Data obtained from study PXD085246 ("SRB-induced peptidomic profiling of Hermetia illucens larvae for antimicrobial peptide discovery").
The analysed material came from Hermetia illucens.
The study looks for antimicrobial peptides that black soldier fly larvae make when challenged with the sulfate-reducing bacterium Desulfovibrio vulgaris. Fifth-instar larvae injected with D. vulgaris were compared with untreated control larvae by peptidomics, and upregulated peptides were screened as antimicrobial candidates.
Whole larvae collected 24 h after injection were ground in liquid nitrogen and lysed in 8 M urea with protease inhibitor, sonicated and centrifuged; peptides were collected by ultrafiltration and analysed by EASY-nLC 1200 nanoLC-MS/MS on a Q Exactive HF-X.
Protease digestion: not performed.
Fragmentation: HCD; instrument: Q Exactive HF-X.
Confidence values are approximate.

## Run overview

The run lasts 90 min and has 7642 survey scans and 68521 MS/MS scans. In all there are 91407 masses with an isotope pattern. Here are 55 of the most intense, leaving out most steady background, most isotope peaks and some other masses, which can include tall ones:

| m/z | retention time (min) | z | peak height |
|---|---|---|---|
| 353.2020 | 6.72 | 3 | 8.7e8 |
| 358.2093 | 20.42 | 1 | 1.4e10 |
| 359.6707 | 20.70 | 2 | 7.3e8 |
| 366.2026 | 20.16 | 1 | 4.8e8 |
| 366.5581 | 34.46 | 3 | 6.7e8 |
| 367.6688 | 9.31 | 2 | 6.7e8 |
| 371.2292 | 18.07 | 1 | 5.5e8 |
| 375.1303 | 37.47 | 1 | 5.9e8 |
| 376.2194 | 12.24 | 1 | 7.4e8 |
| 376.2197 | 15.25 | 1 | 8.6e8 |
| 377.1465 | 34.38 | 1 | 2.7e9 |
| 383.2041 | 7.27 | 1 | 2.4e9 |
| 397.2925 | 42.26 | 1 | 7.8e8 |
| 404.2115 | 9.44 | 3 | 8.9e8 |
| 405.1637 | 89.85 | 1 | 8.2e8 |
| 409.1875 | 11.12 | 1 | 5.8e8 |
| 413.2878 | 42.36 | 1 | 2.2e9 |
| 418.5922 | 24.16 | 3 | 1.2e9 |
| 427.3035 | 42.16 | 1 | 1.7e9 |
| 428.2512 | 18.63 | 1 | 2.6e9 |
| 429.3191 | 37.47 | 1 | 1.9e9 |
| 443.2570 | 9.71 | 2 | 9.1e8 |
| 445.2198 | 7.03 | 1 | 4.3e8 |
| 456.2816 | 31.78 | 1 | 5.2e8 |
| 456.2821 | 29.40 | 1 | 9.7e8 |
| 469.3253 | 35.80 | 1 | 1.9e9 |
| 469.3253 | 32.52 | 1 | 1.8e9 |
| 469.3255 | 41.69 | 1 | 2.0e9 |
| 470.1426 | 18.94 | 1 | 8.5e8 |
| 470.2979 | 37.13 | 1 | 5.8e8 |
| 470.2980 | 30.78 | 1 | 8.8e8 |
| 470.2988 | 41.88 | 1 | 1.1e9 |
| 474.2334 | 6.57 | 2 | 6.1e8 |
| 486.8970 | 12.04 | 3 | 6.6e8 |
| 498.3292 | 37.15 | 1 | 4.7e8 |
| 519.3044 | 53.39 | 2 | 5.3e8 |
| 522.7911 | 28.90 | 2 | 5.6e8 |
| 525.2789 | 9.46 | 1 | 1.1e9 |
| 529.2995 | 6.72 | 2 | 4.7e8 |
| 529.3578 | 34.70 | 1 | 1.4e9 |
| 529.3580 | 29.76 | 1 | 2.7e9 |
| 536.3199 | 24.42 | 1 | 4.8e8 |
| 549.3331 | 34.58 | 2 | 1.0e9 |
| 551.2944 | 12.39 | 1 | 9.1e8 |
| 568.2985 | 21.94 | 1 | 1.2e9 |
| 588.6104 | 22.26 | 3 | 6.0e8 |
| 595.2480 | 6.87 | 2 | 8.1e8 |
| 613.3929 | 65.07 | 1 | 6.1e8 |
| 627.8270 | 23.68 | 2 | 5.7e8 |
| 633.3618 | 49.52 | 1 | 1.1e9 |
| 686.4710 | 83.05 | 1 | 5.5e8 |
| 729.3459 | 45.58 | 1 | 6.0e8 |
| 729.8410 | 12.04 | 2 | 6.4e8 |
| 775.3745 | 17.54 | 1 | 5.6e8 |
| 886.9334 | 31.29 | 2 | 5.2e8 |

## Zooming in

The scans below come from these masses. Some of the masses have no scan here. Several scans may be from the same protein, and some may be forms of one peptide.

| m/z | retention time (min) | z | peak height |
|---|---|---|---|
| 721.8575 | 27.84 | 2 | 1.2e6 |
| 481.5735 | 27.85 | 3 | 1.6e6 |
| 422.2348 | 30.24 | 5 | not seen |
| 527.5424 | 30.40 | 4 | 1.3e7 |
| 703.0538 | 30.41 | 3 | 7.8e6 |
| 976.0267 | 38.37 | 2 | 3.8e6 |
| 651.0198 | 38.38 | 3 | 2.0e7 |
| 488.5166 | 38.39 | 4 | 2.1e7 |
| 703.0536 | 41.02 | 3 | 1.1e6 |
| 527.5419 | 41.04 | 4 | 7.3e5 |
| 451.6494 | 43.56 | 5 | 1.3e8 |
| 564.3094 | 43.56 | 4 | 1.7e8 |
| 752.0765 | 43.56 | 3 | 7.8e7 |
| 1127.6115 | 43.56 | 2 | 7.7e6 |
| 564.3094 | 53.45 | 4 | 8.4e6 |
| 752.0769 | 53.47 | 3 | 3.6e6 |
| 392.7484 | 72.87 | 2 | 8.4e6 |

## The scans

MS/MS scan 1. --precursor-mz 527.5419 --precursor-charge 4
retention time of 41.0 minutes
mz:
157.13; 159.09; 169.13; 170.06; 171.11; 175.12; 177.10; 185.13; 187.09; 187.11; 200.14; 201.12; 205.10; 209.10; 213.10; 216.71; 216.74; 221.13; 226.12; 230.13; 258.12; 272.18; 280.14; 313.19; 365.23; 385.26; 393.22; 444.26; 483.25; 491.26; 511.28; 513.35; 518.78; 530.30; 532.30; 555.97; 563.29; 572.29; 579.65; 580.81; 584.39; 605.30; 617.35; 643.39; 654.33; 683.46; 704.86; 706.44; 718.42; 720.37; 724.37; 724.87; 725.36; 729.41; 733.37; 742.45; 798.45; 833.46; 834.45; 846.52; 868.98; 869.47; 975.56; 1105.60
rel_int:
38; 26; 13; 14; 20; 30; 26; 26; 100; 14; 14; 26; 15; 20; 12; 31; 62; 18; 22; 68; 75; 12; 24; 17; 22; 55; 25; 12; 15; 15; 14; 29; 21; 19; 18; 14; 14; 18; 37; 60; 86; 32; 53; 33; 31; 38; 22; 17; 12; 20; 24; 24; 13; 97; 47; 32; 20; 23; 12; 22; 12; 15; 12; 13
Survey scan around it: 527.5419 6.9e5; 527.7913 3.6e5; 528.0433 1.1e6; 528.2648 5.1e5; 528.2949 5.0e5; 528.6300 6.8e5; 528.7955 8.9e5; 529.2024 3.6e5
ID: AWIAAHPQKEEYVAKPLR [99%]
Annotated peaks: {"159.09": "immonium W", "175.12": "y1", "230.13": "a2", "258.12": "b2", "280.14": "int. AAH", "385.26": "y3", "393.22": "int. IAAH", "513.35": "y4", "532.30": "y13(3+)", "555.97": "y14(3+)", "579.65": "y15(3+)", "584.39": "y5", "617.35": "y16(3+)", "683.46": "y6", "729.41": "y12(2+)", "833.46": "y14(2+)", "846.52": "y7", "868.98": "y15(2+)", "869.47": "y15(2+) M+1", "975.56": "y8"}

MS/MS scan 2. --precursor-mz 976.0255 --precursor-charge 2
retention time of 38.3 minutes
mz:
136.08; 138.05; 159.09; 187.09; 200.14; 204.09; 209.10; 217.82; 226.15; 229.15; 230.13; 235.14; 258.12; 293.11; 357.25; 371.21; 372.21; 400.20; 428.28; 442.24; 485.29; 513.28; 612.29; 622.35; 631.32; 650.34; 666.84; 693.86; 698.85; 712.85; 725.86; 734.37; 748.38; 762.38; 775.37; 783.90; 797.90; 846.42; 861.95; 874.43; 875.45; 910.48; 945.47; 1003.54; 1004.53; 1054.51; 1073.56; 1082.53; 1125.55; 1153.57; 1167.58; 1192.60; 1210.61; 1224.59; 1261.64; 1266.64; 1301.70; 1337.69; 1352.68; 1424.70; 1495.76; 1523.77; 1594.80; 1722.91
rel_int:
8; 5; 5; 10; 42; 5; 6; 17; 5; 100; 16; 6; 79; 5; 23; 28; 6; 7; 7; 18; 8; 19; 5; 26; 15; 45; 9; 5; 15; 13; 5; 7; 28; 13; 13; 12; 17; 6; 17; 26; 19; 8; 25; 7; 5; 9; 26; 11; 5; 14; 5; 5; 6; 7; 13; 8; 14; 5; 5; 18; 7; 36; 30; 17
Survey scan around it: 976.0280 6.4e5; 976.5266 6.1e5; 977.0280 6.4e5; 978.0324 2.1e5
Against scan 1, the neutral mass is about 156.10 Da lighter. Shared peaks include scan 1's b2. Moved by the same mass: that scan's y3 to 229.15 (y2 here), y4 to 357.25 (y3 here), y5 to 428.28 (y4 here).
ID: AWIAAHPQKEEYVAKPL [99%]
Annotated peaks: {"136.08": "immonium Y", "159.09": "immonium W", "200.14": "int. AK", "209.10": "int. AH", "226.15": "int. KP", "229.15": "y2", "230.13": "a2", "258.12": "b2", "293.11": "int. EY", "357.25": "y3", "371.21": "b3", "428.28": "y4", "442.24": "b4", "485.29": "a5", "513.28": "b5", "622.35": "a6", "631.32": "b11(2+)", "650.34": "b6", "712.85": "b12(2+)", "762.38": "b13(2+)", "797.90": "b14(2+)", "861.95": "b15(2+)", "875.45": "b8", "910.48": "b16(2+)", "1003.54": "b9", "1261.64": "b11", "1301.70": "y11", "1424.70": "b12", "1495.76": "a13", "1523.77": "b13", "1594.80": "b14", "1722.91": "b15"}

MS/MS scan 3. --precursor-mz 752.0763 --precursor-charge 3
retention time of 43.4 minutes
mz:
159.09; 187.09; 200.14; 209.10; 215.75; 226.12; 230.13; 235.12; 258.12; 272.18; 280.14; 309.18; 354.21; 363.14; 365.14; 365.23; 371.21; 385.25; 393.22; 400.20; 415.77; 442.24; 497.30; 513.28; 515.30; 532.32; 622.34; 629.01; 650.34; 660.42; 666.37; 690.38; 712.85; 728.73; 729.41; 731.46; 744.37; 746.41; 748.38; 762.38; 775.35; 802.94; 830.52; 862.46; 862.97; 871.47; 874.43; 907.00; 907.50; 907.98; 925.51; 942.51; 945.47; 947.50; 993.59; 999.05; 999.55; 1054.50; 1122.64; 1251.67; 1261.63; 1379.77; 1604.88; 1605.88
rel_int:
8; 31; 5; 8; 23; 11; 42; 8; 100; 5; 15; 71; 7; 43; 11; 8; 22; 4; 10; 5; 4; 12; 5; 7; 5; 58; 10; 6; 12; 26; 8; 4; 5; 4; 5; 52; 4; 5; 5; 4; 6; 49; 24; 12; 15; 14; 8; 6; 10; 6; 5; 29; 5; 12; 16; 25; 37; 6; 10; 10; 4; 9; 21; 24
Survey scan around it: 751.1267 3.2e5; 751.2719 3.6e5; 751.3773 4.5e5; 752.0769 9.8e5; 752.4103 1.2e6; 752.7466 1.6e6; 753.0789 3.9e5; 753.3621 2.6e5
Against scan 1, the neutral mass is about 147.07 Da heavier. The peaks in common include that scan's b2. Shifted by that mass: scan 1's y3 to 532.32 (y4 here), y4 to 660.42 (y5 here), y5 to 731.46 (y6 here), y6 to 830.52 (y7 here), y7 to 993.59 (y8 here).
ID: AWIAAHPQKEEYVAKPLRF [99%]
Annotated peaks: {"159.09": "immonium W", "200.14": "int. AK", "209.10": "int. AH", "226.12": "int. PQ", "230.13": "a2", "235.12": "int. HP", "258.12": "b2", "280.14": "int. AAH", "354.21": "int. PQK", "371.21": "b3", "393.22": "int. IAAH", "415.77": "y7(2+)", "442.24": "b4", "497.30": "y8(2+)", "513.28": "b5", "515.30": "y4-NH3", "532.32": "y4", "622.34": "a6", "650.34": "b6", "660.42": "y5", "666.37": "y17(3+)", "712.85": "b12(2+)", "731.46": "y6", "762.38": "b13(2+)", "802.94": "y13(2+)", "830.52": "y7", "862.46": "y14-H2O(2+)", "862.97": "y14-NH3(2+)", "871.47": "y14(2+)", "907.00": "y15(2+)", "907.50": "y15(2+) M+1", "942.51": "y16(2+)", "993.59": "y8", "999.05": "y17(2+)", "999.55": "y17(2+) M+1", "1122.64": "y9", "1251.67": "y10", "1261.63": "b11", "1379.77": "y11", "1604.88": "y13", "1605.88": "y13 M+1"}

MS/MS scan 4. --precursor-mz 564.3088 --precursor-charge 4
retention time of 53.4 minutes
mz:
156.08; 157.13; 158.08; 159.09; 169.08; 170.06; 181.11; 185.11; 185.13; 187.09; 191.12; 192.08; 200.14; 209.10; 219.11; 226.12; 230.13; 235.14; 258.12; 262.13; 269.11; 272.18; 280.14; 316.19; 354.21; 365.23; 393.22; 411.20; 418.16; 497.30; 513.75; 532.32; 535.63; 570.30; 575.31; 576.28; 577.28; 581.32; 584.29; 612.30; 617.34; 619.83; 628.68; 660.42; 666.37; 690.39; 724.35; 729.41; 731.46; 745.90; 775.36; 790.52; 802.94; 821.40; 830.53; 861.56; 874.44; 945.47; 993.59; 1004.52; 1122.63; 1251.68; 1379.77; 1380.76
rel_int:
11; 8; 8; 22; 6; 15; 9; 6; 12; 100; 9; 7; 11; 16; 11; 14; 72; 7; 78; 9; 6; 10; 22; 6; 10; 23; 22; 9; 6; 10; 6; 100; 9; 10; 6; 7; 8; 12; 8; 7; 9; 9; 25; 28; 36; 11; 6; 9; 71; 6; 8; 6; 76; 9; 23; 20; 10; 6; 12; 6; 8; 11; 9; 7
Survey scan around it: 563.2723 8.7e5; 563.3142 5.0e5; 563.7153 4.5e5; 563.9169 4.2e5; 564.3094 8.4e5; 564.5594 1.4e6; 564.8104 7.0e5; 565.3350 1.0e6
Same neutral mass as scan 3, in a different charge state, but 10 min later. Shared peaks include that scan's y7, y8, y8(2+), y9, y10, y11, y13(2+) and y17(3+).
ID: AWIAAHPQKEEYVAKPLRF [99%]
Annotated peaks: {"157.13": "int. IA-CO", "159.09": "immonium W", "181.11": "int. AH-CO", "185.13": "int. IA", "200.14": "int. AK", "209.10": "int. AH", "226.12": "int. PQ", "230.13": "a2", "258.12": "b2", "280.14": "int. AAH", "354.21": "int. PQK", "393.22": "int. IAAH", "497.30": "y8(2+)", "532.32": "y4", "535.63": "y13(3+)", "581.32": "y14(3+)", "612.30": "int. PQKEE", "628.68": "y16(3+)", "660.42": "y5", "666.37": "y17(3+)", "690.39": "y11(2+)", "731.46": "y6", "745.90": "y12-NH3(2+)", "775.36": "int. PQKEEY", "802.94": "y13(2+)", "830.53": "y7", "993.59": "y8", "1122.63": "y9", "1251.68": "y10", "1379.77": "y11"}

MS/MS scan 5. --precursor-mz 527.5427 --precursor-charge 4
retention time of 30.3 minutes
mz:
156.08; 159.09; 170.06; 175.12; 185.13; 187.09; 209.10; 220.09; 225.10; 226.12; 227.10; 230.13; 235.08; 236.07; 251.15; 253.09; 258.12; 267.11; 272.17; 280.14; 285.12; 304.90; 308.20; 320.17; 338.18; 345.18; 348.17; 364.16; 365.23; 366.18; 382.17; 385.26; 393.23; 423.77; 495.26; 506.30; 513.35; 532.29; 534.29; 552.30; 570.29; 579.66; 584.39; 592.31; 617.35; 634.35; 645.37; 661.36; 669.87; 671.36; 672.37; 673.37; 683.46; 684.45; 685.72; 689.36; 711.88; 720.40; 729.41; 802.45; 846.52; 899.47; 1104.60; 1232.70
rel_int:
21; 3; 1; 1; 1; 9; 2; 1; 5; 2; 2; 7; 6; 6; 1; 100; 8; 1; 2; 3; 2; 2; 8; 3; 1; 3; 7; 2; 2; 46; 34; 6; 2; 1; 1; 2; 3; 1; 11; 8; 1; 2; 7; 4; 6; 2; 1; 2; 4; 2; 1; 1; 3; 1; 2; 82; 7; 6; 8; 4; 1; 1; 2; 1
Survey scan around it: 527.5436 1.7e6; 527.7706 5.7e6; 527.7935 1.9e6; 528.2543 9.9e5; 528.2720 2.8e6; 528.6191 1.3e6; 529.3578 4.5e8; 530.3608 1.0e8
The same precursor as scan 1, but 11 min earlier. Recurring here: scan 1's y4, y5, y6, y7, y12(2+), y13(3+), y15(3+) and y16(3+).
ID: AWIAAHPQKEEYVAKPLR [90%]
Annotated peaks: {"159.09": "immonium W", "175.12": "y1", "230.13": "a2", "258.12": "b2", "385.26": "y3", "423.77": "y7(2+)", "513.35": "y4", "532.29": "y13(3+)", "579.66": "y15(3+)", "584.39": "y5", "617.35": "y16(3+)", "672.37": "y11-NH3(2+)", "683.46": "y6", "720.40": "y12-H2O(2+)", "729.41": "y12(2+)", "846.52": "y7", "1104.60": "y9", "1232.70": "y10"}

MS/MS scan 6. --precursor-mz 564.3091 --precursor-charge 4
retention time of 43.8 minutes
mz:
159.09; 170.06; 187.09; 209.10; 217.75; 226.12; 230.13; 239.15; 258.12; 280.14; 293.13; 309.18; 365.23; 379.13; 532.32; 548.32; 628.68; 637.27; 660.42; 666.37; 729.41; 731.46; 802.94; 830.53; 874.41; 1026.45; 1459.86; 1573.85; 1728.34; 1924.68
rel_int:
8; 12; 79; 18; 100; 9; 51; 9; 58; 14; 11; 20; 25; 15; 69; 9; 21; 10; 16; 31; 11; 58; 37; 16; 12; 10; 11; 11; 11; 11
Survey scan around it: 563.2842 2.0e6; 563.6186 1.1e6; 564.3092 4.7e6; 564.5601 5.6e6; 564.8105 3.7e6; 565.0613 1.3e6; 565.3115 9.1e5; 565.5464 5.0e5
Same neutral mass as scan 3, in a different charge state and at about the same time. The peaks in common include scan 3's b2, y4, y5, y6, y7, y13(2+) and y17(3+).
ID: AWIAAHPQKEEYVAKPLRF [90%]
Annotated peaks: {"159.09": "immonium W", "209.10": "int. AH", "226.12": "int. PQ", "230.13": "a2", "258.12": "b2", "280.14": "int. AAH", "532.32": "y4", "628.68": "y16(3+)", "660.42": "y5", "666.37": "y17(3+)", "731.46": "y6", "802.94": "y13(2+)", "830.53": "y7"}

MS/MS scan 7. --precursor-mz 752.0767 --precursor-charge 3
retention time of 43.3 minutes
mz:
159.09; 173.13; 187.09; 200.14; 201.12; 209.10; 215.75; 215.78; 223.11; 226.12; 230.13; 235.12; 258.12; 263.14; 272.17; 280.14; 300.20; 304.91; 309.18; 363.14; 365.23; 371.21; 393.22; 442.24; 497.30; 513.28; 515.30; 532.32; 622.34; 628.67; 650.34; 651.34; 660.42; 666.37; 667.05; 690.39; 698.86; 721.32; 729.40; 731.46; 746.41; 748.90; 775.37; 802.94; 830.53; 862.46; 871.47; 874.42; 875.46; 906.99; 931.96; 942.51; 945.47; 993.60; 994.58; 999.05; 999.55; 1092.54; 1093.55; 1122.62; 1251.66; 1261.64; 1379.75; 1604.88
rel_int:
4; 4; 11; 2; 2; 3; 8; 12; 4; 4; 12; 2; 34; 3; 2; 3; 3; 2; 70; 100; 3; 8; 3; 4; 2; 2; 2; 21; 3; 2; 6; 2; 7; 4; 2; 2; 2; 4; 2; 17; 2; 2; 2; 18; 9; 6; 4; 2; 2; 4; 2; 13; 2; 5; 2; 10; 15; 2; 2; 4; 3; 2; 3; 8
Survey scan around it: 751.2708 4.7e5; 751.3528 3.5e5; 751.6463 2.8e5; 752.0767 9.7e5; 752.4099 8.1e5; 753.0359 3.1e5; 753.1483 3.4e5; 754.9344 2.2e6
Same neutral mass as scan 6, at another charge and at about the same time. Shared peaks include that scan's b2, y4, y5, y6, y7, y13(2+) and y16(3+).
ID: AWIAAHPQKEEYVAKPLRF [99%]
Annotated peaks: {"159.09": "immonium W", "200.14": "int. AK", "209.10": "int. AH", "226.12": "int. PQ", "230.13": "a2", "235.12": "int. HP", "258.12": "b2", "263.14": "int. YV", "280.14": "int. AAH", "371.21": "b3", "393.22": "int. IAAH", "442.24": "b4", "497.30": "y8(2+)", "513.28": "b5", "515.30": "y4-NH3", "532.32": "y4", "622.34": "a6", "628.67": "y16(3+)", "650.34": "b6", "660.42": "y5", "690.39": "y11(2+)", "731.46": "y6", "746.41": "prec-NH3(3+)", "802.94": "y13(2+)", "830.53": "y7", "862.46": "y14-H2O(2+)", "871.47": "y14(2+)", "875.46": "b8", "906.99": "y15(2+)", "942.51": "y16(2+)", "993.60": "y8", "999.05": "y17(2+)", "999.55": "y17(2+) M+1", "1122.62": "y9", "1251.66": "y10", "1261.64": "b11", "1379.75": "y11", "1604.88": "y13"}

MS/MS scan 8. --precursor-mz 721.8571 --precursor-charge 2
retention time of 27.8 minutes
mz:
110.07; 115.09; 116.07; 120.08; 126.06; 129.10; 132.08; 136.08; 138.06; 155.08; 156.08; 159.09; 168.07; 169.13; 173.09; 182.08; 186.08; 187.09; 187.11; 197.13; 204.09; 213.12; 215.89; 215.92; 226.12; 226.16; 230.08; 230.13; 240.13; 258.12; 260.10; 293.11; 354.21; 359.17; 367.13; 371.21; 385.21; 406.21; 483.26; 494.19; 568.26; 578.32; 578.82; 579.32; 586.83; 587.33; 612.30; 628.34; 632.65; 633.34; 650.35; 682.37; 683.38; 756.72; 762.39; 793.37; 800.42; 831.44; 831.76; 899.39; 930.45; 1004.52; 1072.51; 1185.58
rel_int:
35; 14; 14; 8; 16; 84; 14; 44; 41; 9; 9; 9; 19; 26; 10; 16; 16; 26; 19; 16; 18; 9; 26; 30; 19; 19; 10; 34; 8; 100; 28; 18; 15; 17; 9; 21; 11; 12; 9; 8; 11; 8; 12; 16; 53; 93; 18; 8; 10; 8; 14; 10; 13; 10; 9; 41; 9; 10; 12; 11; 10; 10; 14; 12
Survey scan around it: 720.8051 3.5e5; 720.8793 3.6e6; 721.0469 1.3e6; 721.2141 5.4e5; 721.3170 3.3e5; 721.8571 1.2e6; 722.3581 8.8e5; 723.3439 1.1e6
Relative to scan 2, the neutral mass is about 508.34 Da lighter. The peaks in common include scan 2's b2, b3 and b6. Moved by the same mass: scan 2's y11 to 793.37 (y6 here).
ID: AWIAAHPQKEEY [99%]
Annotated peaks: {"110.07": "immonium H", "136.08": "immonium Y", "159.09": "immonium W", "182.08": "y1", "230.13": "a2", "258.12": "b2", "293.11": "y2-H2O", "354.21": "int. PQK", "371.21": "b3", "483.26": "int. PQKE", "568.26": "y4", "612.30": "int. PQKEE", "650.35": "b6", "793.37": "y6", "1072.51": "y9", "1185.58": "y10"}

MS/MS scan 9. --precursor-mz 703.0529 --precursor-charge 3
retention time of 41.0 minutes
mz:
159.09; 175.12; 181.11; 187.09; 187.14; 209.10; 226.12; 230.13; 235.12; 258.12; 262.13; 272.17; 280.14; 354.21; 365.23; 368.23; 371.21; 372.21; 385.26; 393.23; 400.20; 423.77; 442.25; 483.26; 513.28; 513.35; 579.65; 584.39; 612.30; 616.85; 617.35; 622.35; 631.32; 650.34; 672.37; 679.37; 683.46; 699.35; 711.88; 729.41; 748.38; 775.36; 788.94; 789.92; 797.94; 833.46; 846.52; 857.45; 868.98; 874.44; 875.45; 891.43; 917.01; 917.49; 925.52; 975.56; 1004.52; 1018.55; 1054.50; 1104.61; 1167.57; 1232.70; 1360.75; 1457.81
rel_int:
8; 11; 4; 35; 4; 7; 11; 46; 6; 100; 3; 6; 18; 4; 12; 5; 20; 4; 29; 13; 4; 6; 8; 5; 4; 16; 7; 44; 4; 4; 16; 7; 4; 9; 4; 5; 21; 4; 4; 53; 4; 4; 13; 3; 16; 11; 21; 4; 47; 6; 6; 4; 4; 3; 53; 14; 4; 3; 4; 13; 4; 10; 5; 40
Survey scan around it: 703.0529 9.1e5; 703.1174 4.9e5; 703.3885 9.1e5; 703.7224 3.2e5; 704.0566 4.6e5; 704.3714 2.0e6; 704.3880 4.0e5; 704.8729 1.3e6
The same neutral mass as scan 1, in a different charge state and at about the same time. The peaks in common include scan 1's y6, y7, y8, y12(2+), y14(2+), y15(2+), y15(3+) and y16(3+).
ID: AWIAAHPQKEEYVAKPLR [99%]
Annotated peaks: {"159.09": "immonium W", "175.12": "y1", "181.11": "int. AH-CO", "209.10": "int. AH", "226.12": "int. PQ", "230.13": "a2", "235.12": "int. HP", "258.12": "b2", "280.14": "int. AAH", "354.21": "int. PQK", "368.23": "y3-NH3", "371.21": "b3", "385.26": "y3", "393.23": "int. IAAH", "423.77": "y7(2+)", "442.25": "b4", "483.26": "int. PQKE", "513.28": "b5", "513.35": "y4", "579.65": "y15(3+)", "584.39": "y5", "612.30": "int. PQKEE", "616.85": "y10(2+)", "617.35": "y16(3+)", "622.35": "a6", "631.32": "b11(2+)", "650.34": "b6", "672.37": "y11-NH3(2+)", "683.46": "y6", "729.41": "y12(2+)", "775.36": "int. PQKEEY", "788.94": "y13-H2O(2+)", "797.94": "y13(2+)", "833.46": "y14(2+)", "846.52": "y7", "857.45": "b8-H2O", "868.98": "y15(2+)", "875.45": "b8", "917.01": "y16-NH3(2+)", "925.52": "y16(2+)", "975.56": "y8", "1104.61": "y9", "1232.70": "y10", "1360.75": "y11", "1457.81": "y12"}

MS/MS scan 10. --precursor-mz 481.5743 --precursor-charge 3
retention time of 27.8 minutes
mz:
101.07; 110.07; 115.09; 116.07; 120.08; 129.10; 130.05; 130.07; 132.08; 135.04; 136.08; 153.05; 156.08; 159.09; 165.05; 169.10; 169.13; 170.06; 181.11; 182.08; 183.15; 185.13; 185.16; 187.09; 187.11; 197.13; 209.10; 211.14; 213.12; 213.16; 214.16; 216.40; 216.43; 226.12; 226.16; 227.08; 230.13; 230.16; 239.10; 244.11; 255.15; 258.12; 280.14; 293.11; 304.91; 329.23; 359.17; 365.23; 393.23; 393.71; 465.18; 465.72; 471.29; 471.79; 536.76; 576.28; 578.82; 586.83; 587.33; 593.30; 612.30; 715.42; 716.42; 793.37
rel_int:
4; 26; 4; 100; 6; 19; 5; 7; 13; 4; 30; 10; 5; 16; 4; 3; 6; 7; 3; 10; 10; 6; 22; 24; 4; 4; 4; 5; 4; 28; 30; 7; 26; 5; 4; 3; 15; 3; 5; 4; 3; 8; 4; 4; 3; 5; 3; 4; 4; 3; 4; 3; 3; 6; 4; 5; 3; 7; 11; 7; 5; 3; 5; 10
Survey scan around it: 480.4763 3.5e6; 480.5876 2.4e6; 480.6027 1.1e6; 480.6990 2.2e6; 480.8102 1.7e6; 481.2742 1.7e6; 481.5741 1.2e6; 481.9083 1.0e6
The same neutral mass as scan 8, at another charge and at about the same time. Recurring here: that scan's b2, y1 and y6.
ID: AWIAAHPQKEEY [90%]
Annotated peaks: {"101.07": "immonium Q", "110.07": "immonium H", "136.08": "immonium Y", "159.09": "immonium W", "182.08": "y1", "230.13": "a2", "258.12": "b2", "280.14": "int. AAH", "293.11": "y2-H2O", "393.23": "int. IAAH", "465.72": "y7(2+)", "536.76": "y9(2+)", "593.30": "y10(2+)", "612.30": "int. PQKEE", "793.37": "y6"}

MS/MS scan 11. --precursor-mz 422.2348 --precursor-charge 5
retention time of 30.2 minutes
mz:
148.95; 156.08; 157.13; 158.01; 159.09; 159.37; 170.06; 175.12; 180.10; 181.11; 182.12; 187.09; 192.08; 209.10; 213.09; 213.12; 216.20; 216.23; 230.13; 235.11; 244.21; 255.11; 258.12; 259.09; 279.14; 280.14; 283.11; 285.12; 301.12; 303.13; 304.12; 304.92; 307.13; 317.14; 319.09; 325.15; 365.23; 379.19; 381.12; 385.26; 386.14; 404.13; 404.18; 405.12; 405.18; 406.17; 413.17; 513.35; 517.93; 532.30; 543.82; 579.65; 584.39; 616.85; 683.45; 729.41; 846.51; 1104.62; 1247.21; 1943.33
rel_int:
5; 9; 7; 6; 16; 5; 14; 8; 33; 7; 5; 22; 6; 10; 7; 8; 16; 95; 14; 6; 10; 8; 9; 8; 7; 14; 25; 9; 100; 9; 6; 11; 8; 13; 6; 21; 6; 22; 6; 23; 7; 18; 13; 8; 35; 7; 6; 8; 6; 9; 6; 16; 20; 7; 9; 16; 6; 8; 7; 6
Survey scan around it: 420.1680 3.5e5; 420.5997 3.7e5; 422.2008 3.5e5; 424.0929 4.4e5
Same neutral mass as scan 9, at another charge, but 11 min earlier. The peaks in common include scan 9's y1, y3, y4, y5, y6, y10(2+), y12(2+) and y15(3+).
ID: AWIAAHPQKEEYVAKPLR [99%]
Annotated peaks: {"159.09": "immonium W", "175.12": "y1", "230.13": "a2", "258.12": "b2", "280.14": "int. AAH", "385.26": "y3", "513.35": "y4", "579.65": "y15(3+)", "584.39": "y5", "616.85": "y10(2+)", "683.45": "y6", "729.41": "y12(2+)"}

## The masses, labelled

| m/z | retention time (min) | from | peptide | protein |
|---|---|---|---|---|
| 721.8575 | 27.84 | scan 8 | AWIAAHPQKEEY | Pupal cuticle protein Edg-78E (A0A7R8V1D0) |
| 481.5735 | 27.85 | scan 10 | AWIAAHPQKEEY | Pupal cuticle protein Edg-78E (A0A7R8V1D0) |
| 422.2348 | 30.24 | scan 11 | AWIAAHPQKEEYVAKPLR | Pupal cuticle protein Edg-78E (A0A7R8V1D0) |
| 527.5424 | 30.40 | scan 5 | AWIAAHPQKEEYVAKPLR | Pupal cuticle protein Edg-78E (A0A7R8V1D0) |
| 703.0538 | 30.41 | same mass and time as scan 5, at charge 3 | AWIAAHPQKEEYVAKPLR | Pupal cuticle protein Edg-78E (A0A7R8V1D0) |
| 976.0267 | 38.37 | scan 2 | AWIAAHPQKEEYVAKPL | Pupal cuticle protein Edg-78E (A0A7R8V1D0) |
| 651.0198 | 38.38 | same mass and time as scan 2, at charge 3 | AWIAAHPQKEEYVAKPL | Pupal cuticle protein Edg-78E (A0A7R8V1D0) |
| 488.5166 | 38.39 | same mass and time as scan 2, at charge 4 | AWIAAHPQKEEYVAKPL | Pupal cuticle protein Edg-78E (A0A7R8V1D0) |
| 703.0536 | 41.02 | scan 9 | AWIAAHPQKEEYVAKPLR | Pupal cuticle protein Edg-78E (A0A7R8V1D0) |
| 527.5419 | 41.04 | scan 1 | AWIAAHPQKEEYVAKPLR | Pupal cuticle protein Edg-78E (A0A7R8V1D0) |
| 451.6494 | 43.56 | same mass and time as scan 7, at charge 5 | AWIAAHPQKEEYVAKPLRF | Pupal cuticle protein Edg-78E (A0A7R8V1D0) |
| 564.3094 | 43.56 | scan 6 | AWIAAHPQKEEYVAKPLRF | Pupal cuticle protein Edg-78E (A0A7R8V1D0) |
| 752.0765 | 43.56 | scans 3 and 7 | AWIAAHPQKEEYVAKPLRF | Pupal cuticle protein Edg-78E (A0A7R8V1D0) |
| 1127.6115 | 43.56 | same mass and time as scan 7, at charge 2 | AWIAAHPQKEEYVAKPLRF | Pupal cuticle protein Edg-78E (A0A7R8V1D0) |
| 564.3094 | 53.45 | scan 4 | AWIAAHPQKEEYVAKPLRF | Pupal cuticle protein Edg-78E (A0A7R8V1D0) |
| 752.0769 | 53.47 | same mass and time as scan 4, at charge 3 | AWIAAHPQKEEYVAKPLRF | Pupal cuticle protein Edg-78E (A0A7R8V1D0) |
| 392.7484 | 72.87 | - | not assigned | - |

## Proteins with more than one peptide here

- Scans 1, 2, 3, 4, 5, 6, 7, 8, 9, 10 and 11: 4 peptides of Pupal cuticle protein Edg-78E (HERILL_LOCUS13156, A0A7R8V1D0). These scans cover residues 113-131 of its 131 residues.